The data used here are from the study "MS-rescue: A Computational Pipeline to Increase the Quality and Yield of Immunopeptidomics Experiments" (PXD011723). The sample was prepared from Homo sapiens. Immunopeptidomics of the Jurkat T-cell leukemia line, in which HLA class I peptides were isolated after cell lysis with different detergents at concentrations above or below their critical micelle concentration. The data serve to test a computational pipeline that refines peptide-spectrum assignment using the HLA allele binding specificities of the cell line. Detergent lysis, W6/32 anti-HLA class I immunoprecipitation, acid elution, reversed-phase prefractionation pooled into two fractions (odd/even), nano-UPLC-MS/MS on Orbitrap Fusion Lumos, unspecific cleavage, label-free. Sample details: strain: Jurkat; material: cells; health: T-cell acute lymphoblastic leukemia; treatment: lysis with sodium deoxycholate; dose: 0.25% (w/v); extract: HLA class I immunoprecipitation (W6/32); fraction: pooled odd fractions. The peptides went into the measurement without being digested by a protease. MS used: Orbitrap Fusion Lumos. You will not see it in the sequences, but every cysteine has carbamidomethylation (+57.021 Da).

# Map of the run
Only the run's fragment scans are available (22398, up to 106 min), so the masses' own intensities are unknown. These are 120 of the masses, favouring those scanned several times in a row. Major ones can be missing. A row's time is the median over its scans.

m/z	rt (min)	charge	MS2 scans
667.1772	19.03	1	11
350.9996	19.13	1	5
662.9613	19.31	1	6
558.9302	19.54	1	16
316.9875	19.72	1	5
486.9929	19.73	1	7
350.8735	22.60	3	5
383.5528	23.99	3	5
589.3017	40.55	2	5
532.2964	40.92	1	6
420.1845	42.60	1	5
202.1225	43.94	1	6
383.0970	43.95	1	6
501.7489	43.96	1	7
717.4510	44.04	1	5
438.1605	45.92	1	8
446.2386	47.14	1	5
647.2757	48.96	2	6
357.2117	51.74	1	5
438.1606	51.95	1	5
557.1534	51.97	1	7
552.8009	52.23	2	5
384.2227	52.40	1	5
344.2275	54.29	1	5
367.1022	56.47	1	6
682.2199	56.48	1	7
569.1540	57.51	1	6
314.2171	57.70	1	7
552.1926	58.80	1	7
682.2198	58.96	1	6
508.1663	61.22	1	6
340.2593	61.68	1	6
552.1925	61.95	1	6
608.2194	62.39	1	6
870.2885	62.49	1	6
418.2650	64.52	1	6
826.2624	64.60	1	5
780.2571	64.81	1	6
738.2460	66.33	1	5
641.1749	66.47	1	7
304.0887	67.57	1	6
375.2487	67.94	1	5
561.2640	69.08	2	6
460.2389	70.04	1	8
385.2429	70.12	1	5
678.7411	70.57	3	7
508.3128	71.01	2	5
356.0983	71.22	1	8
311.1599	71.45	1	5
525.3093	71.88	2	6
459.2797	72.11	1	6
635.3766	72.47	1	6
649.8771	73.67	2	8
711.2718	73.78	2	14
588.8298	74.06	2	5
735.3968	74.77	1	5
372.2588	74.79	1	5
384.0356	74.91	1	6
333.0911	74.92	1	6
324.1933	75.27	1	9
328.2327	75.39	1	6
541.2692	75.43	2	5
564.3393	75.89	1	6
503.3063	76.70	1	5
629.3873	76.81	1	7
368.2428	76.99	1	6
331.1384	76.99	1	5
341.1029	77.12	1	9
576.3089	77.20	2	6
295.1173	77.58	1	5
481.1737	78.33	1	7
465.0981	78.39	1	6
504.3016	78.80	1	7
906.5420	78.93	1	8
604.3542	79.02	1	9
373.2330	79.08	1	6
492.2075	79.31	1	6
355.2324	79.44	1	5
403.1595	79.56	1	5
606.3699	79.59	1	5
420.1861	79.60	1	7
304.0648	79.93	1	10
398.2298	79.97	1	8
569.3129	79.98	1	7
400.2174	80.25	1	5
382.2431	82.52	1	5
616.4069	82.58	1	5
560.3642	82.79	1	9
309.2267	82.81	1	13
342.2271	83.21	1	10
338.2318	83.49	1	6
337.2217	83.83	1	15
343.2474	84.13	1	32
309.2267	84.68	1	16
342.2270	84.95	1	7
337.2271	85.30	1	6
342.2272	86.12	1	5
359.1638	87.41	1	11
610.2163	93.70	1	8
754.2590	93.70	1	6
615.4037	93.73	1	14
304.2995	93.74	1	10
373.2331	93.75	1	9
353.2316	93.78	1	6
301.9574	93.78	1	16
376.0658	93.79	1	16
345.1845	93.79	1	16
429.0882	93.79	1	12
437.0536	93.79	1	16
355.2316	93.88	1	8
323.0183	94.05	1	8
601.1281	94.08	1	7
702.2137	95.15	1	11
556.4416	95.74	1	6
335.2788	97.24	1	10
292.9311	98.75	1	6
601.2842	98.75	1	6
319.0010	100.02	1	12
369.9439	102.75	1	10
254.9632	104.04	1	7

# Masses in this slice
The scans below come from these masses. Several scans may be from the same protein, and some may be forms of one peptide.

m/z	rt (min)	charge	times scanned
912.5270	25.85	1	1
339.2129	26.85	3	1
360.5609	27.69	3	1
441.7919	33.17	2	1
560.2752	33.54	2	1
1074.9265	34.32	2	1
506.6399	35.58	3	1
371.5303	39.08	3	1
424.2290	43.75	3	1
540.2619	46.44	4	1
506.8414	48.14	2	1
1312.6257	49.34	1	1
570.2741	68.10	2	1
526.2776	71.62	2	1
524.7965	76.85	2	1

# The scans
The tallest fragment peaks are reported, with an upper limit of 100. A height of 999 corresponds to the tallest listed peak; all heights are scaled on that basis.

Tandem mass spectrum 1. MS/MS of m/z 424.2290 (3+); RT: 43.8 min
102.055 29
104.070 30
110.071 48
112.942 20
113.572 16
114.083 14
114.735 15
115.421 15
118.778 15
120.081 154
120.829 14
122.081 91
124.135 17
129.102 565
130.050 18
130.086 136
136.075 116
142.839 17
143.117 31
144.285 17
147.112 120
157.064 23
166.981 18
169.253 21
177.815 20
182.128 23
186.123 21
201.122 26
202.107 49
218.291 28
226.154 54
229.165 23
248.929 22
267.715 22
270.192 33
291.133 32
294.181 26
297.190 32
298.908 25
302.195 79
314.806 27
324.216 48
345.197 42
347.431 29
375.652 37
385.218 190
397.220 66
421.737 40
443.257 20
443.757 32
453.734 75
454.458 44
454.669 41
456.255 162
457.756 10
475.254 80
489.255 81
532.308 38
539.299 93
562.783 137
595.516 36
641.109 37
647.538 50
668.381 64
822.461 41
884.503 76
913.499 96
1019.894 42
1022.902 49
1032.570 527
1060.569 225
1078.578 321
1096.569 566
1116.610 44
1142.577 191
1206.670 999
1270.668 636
Candidate sequences:
- RLDAM(+15.99)FRAFK (99%)
Assignments: [(120.08, "imm F"), (129.10, "y1-H2O"), (130.09, "y1-NH3"), (147.11, "y1"), (270.19, "b2"), (294.18, "y2"), (385.22, "b3"), (453.73, "b7++"), (456.26, "b4"), (489.26, "b8++"), (562.78, "b9++"), (668.38, "y5"), (822.46, "y7-CH4SO"), (913.50, "b8-CH4SO"), (1060.57, "b9-CH4SO"), (1270.67, "parent")]

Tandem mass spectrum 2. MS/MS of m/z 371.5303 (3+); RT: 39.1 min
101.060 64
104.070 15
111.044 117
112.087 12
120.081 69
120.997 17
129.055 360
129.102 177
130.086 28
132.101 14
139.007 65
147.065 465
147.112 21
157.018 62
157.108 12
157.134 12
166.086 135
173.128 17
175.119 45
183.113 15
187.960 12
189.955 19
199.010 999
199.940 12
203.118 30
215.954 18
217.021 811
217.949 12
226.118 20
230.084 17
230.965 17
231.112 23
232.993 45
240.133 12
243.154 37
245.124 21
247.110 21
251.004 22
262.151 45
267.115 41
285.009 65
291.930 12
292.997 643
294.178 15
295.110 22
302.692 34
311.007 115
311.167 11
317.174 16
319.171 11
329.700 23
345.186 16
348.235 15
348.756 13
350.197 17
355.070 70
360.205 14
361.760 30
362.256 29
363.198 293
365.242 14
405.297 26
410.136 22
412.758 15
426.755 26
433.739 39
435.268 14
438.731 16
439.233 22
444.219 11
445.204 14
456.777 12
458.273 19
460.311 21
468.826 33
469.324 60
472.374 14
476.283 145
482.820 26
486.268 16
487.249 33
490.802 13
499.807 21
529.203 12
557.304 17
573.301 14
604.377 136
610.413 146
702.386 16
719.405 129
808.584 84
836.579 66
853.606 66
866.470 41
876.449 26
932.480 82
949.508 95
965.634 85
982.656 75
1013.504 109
Candidate sequences:
- VM(+15.99)FDKITSR (99%)
Assignments: [(112.09, "imm R-NH3"), (120.08, "imm F"), (157.11, "y1-H2O"), (175.12, "y1"), (183.11, "b2-CH4SO"), (245.12, "y2-NH3"), (247.11, "b2"), (262.15, "y2"), (294.18, "y5-NH3++"), (302.69, "y5++"), (345.19, "y3-H2O"), (350.20, "parent-CH4SO+++"), (360.21, "y6++"), (363.20, "y3"), (433.74, "y7++"), (445.20, "b4-CH4SO"), (458.27, "y4-H2O"), (476.28, "y4"), (573.30, "b5-CH4SO"), (604.38, "y5"), (719.41, "y6"), (866.47, "y7"), (949.51, "y8-CH4SO"), (1013.50, "y8")]

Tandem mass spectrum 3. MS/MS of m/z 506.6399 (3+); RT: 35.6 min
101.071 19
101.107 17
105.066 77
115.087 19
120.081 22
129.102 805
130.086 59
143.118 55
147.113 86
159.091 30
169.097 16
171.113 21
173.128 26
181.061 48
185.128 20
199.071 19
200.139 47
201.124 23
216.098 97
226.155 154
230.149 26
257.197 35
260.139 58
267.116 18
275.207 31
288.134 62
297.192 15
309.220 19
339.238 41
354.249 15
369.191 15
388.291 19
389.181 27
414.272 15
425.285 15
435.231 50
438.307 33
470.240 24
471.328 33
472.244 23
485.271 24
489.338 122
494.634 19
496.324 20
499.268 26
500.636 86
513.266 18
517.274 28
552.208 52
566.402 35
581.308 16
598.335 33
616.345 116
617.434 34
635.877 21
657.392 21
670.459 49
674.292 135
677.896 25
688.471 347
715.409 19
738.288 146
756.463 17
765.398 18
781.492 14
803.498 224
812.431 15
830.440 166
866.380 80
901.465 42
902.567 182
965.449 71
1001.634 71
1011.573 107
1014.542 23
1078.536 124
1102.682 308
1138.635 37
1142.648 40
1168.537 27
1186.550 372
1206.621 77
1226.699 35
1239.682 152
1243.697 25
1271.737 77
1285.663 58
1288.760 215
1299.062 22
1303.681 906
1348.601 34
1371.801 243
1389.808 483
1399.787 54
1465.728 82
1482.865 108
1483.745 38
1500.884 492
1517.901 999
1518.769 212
Candidate sequences:
- KTWTVVDAKTLKK (99%)
Assignments: [(101.11, "a1"), (129.10, "y1-H2O"), (130.09, "y1-NH3"), (147.11, "y1"), (159.09, "imm W"), (230.15, "b2"), (257.20, "y2-H2O"), (275.21, "y2"), (309.22, "y5++"), (388.29, "y3"), (389.18, "int(TWT)"), (414.27, "int(AKTL)"), (471.33, "y4-H2O"), (489.34, "y4"), (499.27, "b4-H2O"), (500.64, "parent-H2O+++"), (517.27, "b4"), (598.34, "b5-H2O"), (616.35, "b5"), (617.43, "y5"), (635.88, "y11-H2O++"), (670.46, "y6-H2O"), (677.90, "b12-NH3++"), (688.47, "y6"), (715.41, "b6"), (803.50, "y7"), (812.43, "b7-H2O"), (830.44, "b7"), (902.57, "y8"), (1001.63, "y9"), (1102.68, "y10"), (1243.70, "b11"), (1271.74, "y11-NH3"), (1288.76, "y11"), (1371.80, "b12"), (1389.81, "y12"), (1517.90, "parent")]

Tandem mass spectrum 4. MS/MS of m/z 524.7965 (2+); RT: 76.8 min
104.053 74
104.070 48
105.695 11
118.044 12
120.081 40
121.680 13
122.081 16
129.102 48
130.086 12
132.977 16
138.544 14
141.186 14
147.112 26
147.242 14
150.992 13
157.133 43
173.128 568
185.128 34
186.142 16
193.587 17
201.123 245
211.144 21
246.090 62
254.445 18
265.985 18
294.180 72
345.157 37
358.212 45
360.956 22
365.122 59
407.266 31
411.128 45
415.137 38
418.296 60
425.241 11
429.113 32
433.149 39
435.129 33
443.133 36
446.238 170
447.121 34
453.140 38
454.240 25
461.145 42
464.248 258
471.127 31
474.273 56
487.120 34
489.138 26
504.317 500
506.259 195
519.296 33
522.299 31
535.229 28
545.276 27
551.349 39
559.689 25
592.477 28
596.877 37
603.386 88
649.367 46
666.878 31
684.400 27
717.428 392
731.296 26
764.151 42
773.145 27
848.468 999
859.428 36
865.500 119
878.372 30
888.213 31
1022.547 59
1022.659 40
Candidate sequences:
- SLMNVPLFK (99%)
Assignments: [(104.05, "imm M"), (120.08, "imm F"), (129.10, "y1-H2O"), (130.09, "y1-NH3"), (147.11, "y1"), (173.13, "a2"), (201.12, "b2"), (211.14, "int(PL)"), (246.09, "int(MN)"), (294.18, "y2"), (345.16, "int(MNV)"), (358.21, "int(PLF)"), (407.27, "y3"), (504.32, "y4"), (545.28, "b5"), (603.39, "y5"), (717.43, "y6"), (848.47, "y7")]

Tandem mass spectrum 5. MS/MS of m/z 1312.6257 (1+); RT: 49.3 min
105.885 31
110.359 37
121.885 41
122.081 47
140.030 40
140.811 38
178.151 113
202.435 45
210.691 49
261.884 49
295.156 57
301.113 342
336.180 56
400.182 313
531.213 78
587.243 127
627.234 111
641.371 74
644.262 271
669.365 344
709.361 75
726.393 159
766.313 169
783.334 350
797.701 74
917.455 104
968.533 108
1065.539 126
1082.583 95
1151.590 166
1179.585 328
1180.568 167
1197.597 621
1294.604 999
Candidate sequences:
- (+42.01)-SGGGVIRGPAGNND (90%)
Assignments: [(301.11, "b4"), (400.18, "b5"), (587.24, "y6"), (627.23, "y7-NH3"), (641.37, "a7"), (644.26, "y7"), (669.37, "b7"), (709.36, "b8-NH3"), (726.39, "b8"), (783.33, "y8-NH3"), (1065.54, "b12"), (1151.59, "a13"), (1179.59, "b13"), (1294.60, "parent-H2O")]

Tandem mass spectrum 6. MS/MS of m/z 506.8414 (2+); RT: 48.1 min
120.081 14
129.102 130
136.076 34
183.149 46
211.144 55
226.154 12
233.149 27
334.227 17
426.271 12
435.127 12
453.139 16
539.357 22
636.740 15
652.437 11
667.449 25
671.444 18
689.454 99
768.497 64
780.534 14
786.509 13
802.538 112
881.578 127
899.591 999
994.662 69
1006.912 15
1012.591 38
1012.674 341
Candidate sequences:
- IPLSKIKTL (99%)
Assignments: [(183.15, "a2"), (211.14, "b2"), (233.15, "y2"), (426.27, "int(PLSK)"), (539.36, "b5"), (652.44, "b6"), (667.45, "int(PLSKIK)"), (671.44, "y6-H2O"), (689.45, "y6"), (780.53, "b7"), (802.54, "y7"), (881.58, "b8"), (899.59, "y8"), (1012.67, "parent")]

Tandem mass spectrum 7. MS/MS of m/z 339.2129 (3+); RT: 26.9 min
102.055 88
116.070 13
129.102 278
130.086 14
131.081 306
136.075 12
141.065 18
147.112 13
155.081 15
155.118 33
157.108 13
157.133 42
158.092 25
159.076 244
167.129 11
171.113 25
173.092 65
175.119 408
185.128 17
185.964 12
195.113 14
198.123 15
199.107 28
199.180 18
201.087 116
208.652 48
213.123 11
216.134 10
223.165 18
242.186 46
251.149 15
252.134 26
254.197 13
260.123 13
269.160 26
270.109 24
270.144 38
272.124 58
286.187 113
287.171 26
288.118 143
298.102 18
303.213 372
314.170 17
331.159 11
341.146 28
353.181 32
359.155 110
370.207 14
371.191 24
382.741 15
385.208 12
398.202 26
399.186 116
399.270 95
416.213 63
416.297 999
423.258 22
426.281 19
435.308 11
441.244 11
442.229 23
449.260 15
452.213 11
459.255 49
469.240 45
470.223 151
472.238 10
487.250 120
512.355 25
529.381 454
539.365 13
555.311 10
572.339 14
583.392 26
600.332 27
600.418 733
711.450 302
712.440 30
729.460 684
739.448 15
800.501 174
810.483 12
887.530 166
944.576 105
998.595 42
Candidate sequences:
- KSAEAILKR (99%)
Assignments: [(102.06, "imm E"), (131.08, "int(SA-CO)"), (141.07, "int(SA-H2O)"), (157.11, "y1-H2O"), (157.13, "int(AI-CO)"), (158.09, "y1-NH3"), (159.08, "int(SA)"), (173.09, "int(AE-CO)"), (175.12, "y1"), (185.13, "int(AI)"), (198.12, "b2-H2O"), (199.11, "b2-NH3"), (201.09, "int(AE)"), (208.65, "y3++"), (216.13, "b2"), (242.19, "int(LK)"), (269.16, "b3-H2O"), (270.11, "int(SAE-H2O)"), (270.14, "b3-NH3"), (272.12, "int(AEA)"), (286.19, "y2-NH3"), (287.17, "b3"), (288.12, "int(SAE)"), (303.21, "y2"), (314.17, "int(EAI)"), (359.16, "int(SAEA)"), (385.21, "int(AEAI)"), (398.20, "b4-H2O"), (399.19, "b4-NH3"), (399.27, "y3-NH3"), (416.21, "b4"), (416.30, "y3"), (459.26, "a5"), (469.24, "b5-H2O"), (470.22, "b5-NH3"), (487.25, "b5"), (512.36, "y4-NH3"), (529.38, "y4"), (572.34, "a6"), (583.39, "y5-NH3"), (600.33, "b6"), (600.42, "y5"), (711.45, "y6-H2O"), (712.44, "y6-NH3"), (729.46, "y6"), (800.50, "y7"), (887.53, "y8")]

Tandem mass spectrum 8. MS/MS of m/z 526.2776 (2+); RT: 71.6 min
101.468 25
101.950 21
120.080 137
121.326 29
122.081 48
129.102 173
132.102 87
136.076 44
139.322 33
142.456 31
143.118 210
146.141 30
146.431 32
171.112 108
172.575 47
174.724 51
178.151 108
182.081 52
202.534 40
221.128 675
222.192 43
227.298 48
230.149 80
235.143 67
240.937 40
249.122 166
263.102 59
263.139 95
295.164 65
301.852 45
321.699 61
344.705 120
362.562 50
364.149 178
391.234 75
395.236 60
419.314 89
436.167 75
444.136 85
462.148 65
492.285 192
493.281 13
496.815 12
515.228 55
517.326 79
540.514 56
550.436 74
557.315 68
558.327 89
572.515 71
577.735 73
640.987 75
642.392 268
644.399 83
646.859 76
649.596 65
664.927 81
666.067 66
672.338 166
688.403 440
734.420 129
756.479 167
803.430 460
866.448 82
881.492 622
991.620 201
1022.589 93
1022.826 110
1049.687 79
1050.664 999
Candidate sequences:
- TFDPVTKML (99%)
Assignments: [(120.08, "imm F"), (132.10, "y1"), (221.13, "a2"), (249.12, "b2"), (263.14, "y2"), (344.71, "y6++"), (364.15, "b3"), (391.23, "y3"), (492.29, "y4"), (688.40, "y6"), (803.43, "y7")]

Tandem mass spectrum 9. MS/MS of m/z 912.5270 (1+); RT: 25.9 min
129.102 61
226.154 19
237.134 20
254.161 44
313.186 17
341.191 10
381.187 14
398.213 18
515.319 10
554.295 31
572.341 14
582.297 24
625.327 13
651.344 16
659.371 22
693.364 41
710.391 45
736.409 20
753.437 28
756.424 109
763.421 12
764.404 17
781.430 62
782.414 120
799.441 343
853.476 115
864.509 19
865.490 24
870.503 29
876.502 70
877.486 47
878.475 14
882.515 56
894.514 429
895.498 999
Candidate sequences:
- RPSGPSKAL (99%)
Assignments: [(254.16, "b2"), (313.19, "int(PSK)"), (341.19, "b3"), (381.19, "b4-NH3"), (398.21, "b4"), (515.32, "y5"), (554.30, "int(PSGPSK)"), (572.34, "y6"), (582.30, "b6"), (659.37, "y7"), (693.36, "b7-NH3"), (710.39, "b7"), (753.44, "a8"), (756.42, "y8"), (763.42, "b8-H2O"), (764.40, "b8-NH3"), (781.43, "b8"), (894.51, "parent-H2O"), (895.50, "parent-NH3")]

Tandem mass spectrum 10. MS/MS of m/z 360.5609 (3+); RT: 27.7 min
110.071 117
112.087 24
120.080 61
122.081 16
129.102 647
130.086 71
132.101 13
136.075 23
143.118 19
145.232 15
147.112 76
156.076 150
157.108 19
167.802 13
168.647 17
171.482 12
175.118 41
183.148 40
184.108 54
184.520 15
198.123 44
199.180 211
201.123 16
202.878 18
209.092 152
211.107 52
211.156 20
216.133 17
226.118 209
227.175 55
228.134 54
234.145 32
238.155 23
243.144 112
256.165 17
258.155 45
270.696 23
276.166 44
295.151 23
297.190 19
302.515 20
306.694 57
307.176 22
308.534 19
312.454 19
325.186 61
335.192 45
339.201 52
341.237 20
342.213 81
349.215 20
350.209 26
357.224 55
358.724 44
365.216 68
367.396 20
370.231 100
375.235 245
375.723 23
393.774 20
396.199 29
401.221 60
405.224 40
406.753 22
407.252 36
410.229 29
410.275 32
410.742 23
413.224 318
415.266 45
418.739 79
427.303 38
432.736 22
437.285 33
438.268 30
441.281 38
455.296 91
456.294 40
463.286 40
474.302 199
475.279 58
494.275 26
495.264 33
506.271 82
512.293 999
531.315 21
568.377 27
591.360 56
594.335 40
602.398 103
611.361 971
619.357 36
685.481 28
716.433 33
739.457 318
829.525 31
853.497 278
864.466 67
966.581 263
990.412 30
Candidate sequences:
- ILNKVVTRH (99%)
Assignments: [(110.07, "imm H"), (112.09, "imm R-NH3"), (156.08, "y1"), (199.18, "a2"), (201.12, "int(VT)"), (227.18, "b2"), (228.13, "int(LN)"), (243.14, "int(NK)"), (258.16, "int(TR)"), (295.15, "y2-NH3"), (342.21, "int(NKV)"), (357.22, "int(VTR)"), (370.23, "y6++"), (396.20, "y3-NH3"), (413.22, "y3"), (418.74, "y7-NH3++"), (441.28, "int(NKVV)"), (455.30, "int(LNKV)"), (456.29, "int(VVTR)"), (475.28, "y8-NH3++"), (495.26, "y4-NH3"), (512.29, "y4"), (568.38, "b5"), (594.34, "y5-NH3"), (611.36, "y5"), (739.46, "y6"), (853.50, "y7"), (966.58, "y8")]

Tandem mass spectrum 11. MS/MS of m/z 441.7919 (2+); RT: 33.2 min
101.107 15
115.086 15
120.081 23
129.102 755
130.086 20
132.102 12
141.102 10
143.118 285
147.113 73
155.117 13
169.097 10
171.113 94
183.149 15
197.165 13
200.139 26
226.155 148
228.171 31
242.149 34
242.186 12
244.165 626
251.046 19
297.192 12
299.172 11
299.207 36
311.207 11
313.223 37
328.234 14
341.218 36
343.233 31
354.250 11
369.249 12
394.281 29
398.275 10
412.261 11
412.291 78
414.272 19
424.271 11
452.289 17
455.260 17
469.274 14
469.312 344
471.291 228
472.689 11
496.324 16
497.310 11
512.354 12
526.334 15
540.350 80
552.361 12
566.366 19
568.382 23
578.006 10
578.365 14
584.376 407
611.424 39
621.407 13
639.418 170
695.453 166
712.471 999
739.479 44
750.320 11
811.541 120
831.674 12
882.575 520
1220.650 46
Candidate sequences:
- AVKLGAVPK (99%)
Assignments: [(101.11, "imm K"), (129.10, "y1-H2O"), (130.09, "y1-NH3"), (143.12, "a2"), (147.11, "y1"), (171.11, "b2"), (226.16, "b5-H2O++"), (228.17, "int(VK)"), (242.15, "int(LGA)"), (242.19, "int(KL)"), (244.17, "y2"), (299.21, "b3"), (311.21, "b7-H2O++"), (341.22, "int(LGAV)"), (343.23, "y3"), (394.28, "b4-H2O"), (398.28, "int(VKLG)"), (412.29, "b4"), (414.27, "y4"), (452.29, "b5-NH3"), (469.31, "b5"), (471.29, "y5"), (512.35, "a6"), (540.35, "b6"), (584.38, "y6"), (611.42, "a7"), (621.41, "b7-H2O"), (639.42, "b7"), (712.47, "y7"), (811.54, "y8"), (882.58, "parent")]

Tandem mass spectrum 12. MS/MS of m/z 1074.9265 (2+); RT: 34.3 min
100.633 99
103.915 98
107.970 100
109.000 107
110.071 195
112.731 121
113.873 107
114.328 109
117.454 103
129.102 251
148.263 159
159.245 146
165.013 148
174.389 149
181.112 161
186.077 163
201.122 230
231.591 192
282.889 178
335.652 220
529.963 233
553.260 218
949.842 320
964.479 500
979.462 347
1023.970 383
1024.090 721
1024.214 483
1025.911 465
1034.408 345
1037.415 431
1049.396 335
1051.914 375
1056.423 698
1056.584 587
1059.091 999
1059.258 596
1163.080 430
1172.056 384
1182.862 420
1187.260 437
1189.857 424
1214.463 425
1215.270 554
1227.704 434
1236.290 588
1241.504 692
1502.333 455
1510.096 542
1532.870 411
Candidate sequences: unidentified

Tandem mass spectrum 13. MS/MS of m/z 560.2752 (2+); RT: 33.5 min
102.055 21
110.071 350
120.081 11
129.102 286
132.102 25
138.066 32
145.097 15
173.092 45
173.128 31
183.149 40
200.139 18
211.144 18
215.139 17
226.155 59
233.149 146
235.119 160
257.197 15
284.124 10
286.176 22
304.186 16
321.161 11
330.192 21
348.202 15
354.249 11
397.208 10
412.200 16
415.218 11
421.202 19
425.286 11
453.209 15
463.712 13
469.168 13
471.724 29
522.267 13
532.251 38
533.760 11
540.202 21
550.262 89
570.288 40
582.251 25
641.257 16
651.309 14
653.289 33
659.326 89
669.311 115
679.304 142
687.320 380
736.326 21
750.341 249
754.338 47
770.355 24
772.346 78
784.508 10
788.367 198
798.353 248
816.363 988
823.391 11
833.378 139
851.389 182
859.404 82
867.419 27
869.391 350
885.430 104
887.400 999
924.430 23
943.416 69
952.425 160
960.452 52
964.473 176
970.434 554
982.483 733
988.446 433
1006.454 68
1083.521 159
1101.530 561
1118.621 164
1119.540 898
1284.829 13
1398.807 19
Candidate sequences:
- HPISDHEATL (90%)
- HPLSDHEATL (5%)
Assignments (first sequence): [(102.06, "imm E"), (110.07, "imm H"), (132.10, "y1"), (145.10, "int(AT-CO)"), (173.09, "int(AT)"), (183.15, "int(PI-CO)"), (211.14, "int(PI)"), (215.14, "y2-H2O"), (233.15, "y2"), (235.12, "b2"), (286.18, "y3-H2O"), (304.19, "y3"), (330.19, "b3-H2O"), (348.20, "b3"), (415.22, "y4-H2O"), (453.21, "int(ISDH)"), (469.17, "int(SDHE)"), (522.27, "a5"), (532.25, "b5-H2O"), (550.26, "b5"), (570.29, "y5"), (659.33, "a6"), (669.31, "b6-H2O"), (679.30, "int(PISDHE)"), (687.32, "b6"), (754.34, "y7-H2O"), (772.35, "y7"), (788.37, "a7"), (798.35, "b7-H2O"), (816.36, "b7"), (859.40, "a8"), (867.42, "y8-H2O"), (869.39, "b8-H2O"), (885.43, "y8"), (887.40, "b8"), (960.45, "a9"), (964.47, "y9-H2O"), (970.43, "b9-H2O"), (982.48, "y9"), (988.45, "b9"), (1119.54, "parent")]

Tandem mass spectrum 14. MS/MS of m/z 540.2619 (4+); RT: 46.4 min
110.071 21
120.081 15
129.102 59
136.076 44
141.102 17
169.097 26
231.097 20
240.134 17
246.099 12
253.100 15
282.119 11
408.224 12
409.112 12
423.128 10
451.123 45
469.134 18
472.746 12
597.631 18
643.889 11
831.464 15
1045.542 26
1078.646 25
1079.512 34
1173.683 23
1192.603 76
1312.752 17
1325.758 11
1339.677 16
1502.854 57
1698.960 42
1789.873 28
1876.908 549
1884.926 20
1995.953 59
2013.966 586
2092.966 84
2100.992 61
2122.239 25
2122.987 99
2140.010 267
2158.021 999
Candidate sequences:
- GSHSMRYFFTSVSRPGRGE (90%)
Assignments: [(110.07, "imm H"), (120.08, "imm F"), (136.08, "imm Y"), (282.12, "b3"), (472.75, "y9++"), (1045.54, "y10"), (1079.51, "parent++"), (1192.60, "y11"), (1339.68, "y12"), (1789.87, "y15"), (1876.91, "y16"), (1995.95, "y17-H2O"), (2013.97, "y17"), (2100.99, "y18"), (2158.02, "parent")]

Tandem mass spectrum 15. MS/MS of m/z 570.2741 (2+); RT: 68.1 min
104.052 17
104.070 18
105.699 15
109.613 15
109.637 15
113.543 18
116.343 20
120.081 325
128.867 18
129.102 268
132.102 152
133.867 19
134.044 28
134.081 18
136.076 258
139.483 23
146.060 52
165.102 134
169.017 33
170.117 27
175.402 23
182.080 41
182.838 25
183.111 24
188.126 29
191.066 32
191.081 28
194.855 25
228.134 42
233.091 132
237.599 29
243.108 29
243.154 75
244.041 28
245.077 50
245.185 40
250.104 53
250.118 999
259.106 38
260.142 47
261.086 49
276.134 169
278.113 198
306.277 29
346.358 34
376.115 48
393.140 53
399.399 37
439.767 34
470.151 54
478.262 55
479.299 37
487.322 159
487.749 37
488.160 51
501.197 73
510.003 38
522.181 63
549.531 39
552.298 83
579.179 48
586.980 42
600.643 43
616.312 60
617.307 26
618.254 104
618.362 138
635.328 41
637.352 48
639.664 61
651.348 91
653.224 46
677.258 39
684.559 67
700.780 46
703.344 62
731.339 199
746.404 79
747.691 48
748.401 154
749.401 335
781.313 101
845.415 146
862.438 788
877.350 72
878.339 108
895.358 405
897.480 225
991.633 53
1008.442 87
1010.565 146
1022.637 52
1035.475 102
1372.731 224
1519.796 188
Candidate sequences:
- NYDEMKNLL (99%)
Assignments: [(104.05, "imm M"), (132.10, "y1"), (136.08, "imm Y"), (228.13, "int(NL)"), (245.08, "int(DE)"), (245.19, "y2"), (250.12, "a2"), (260.14, "int(MK)"), (261.09, "b2-NH3"), (278.11, "b2"), (376.12, "b3-NH3"), (393.14, "b3"), (487.32, "y4"), (522.18, "b4"), (618.36, "y5"), (653.22, "b5"), (781.31, "b6"), (862.44, "y7"), (877.35, "b7-H2O"), (878.34, "b7-NH3"), (895.36, "b7"), (1008.44, "b8")]

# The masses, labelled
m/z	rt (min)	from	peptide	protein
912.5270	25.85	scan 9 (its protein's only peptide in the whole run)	RPSGPSKAL	ARCN1 (rests on one peptide)
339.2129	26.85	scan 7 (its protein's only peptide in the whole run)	KSAEAILKR	ANKFY1 (rests on one peptide)
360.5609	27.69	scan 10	ILNKVVTRH	CAPNS1
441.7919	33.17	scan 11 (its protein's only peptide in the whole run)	AVKLGAVPK	SACS (rests on one peptide)
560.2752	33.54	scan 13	HPISDHEATL	HLA-A (or a close relative)
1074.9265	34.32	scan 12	not assigned	-
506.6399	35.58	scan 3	KTWTVVDAKTLKK	XRCC5
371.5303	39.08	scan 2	VM(+15.99)FDKITSR	RRM1
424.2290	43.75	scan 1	RLDAM(+15.99)FRAFK	CAPNS1 (or a close relative)
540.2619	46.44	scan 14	GSHSMRYFFTSVSRPGRGE	HLA-A
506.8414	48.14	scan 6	IPLSKIKTL	XRCC5
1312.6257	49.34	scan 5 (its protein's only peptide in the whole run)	(+42.01)-SGGGVIRGPAGNND	SRSF1 (rests on one peptide)
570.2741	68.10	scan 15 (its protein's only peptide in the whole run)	NYDEMKNLL	AFF2 (rests on one peptide)
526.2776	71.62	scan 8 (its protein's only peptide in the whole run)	TFDPVTKML	AP3M2 (rests on one peptide)
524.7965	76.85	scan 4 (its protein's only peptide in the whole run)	SLMNVPLFK	TEFM (rests on one peptide)

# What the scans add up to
- Scans 1 and 10: 2 peptides of Calpain small subunit 1 (CAPNS1, P04632). These scans cover residues 123-131 and 235-244 of its 268 residues. 1 of the peptides could also come from a close relative.
- Scans 3 and 6: 2 peptides of X-ray repair cross-complementing protein 5 (XRCC5, P13010). These scans cover residues 274-286 and 528-536 of its 732 residues.
- Scans 13 and 14: 2 peptides of HLA class I histocompatibility antigen, A alpha chain (HLA-A, P04439). These scans cover residues 25-43 and 216-225 of its 365 residues. 1 of the peptides could also come from a close relative.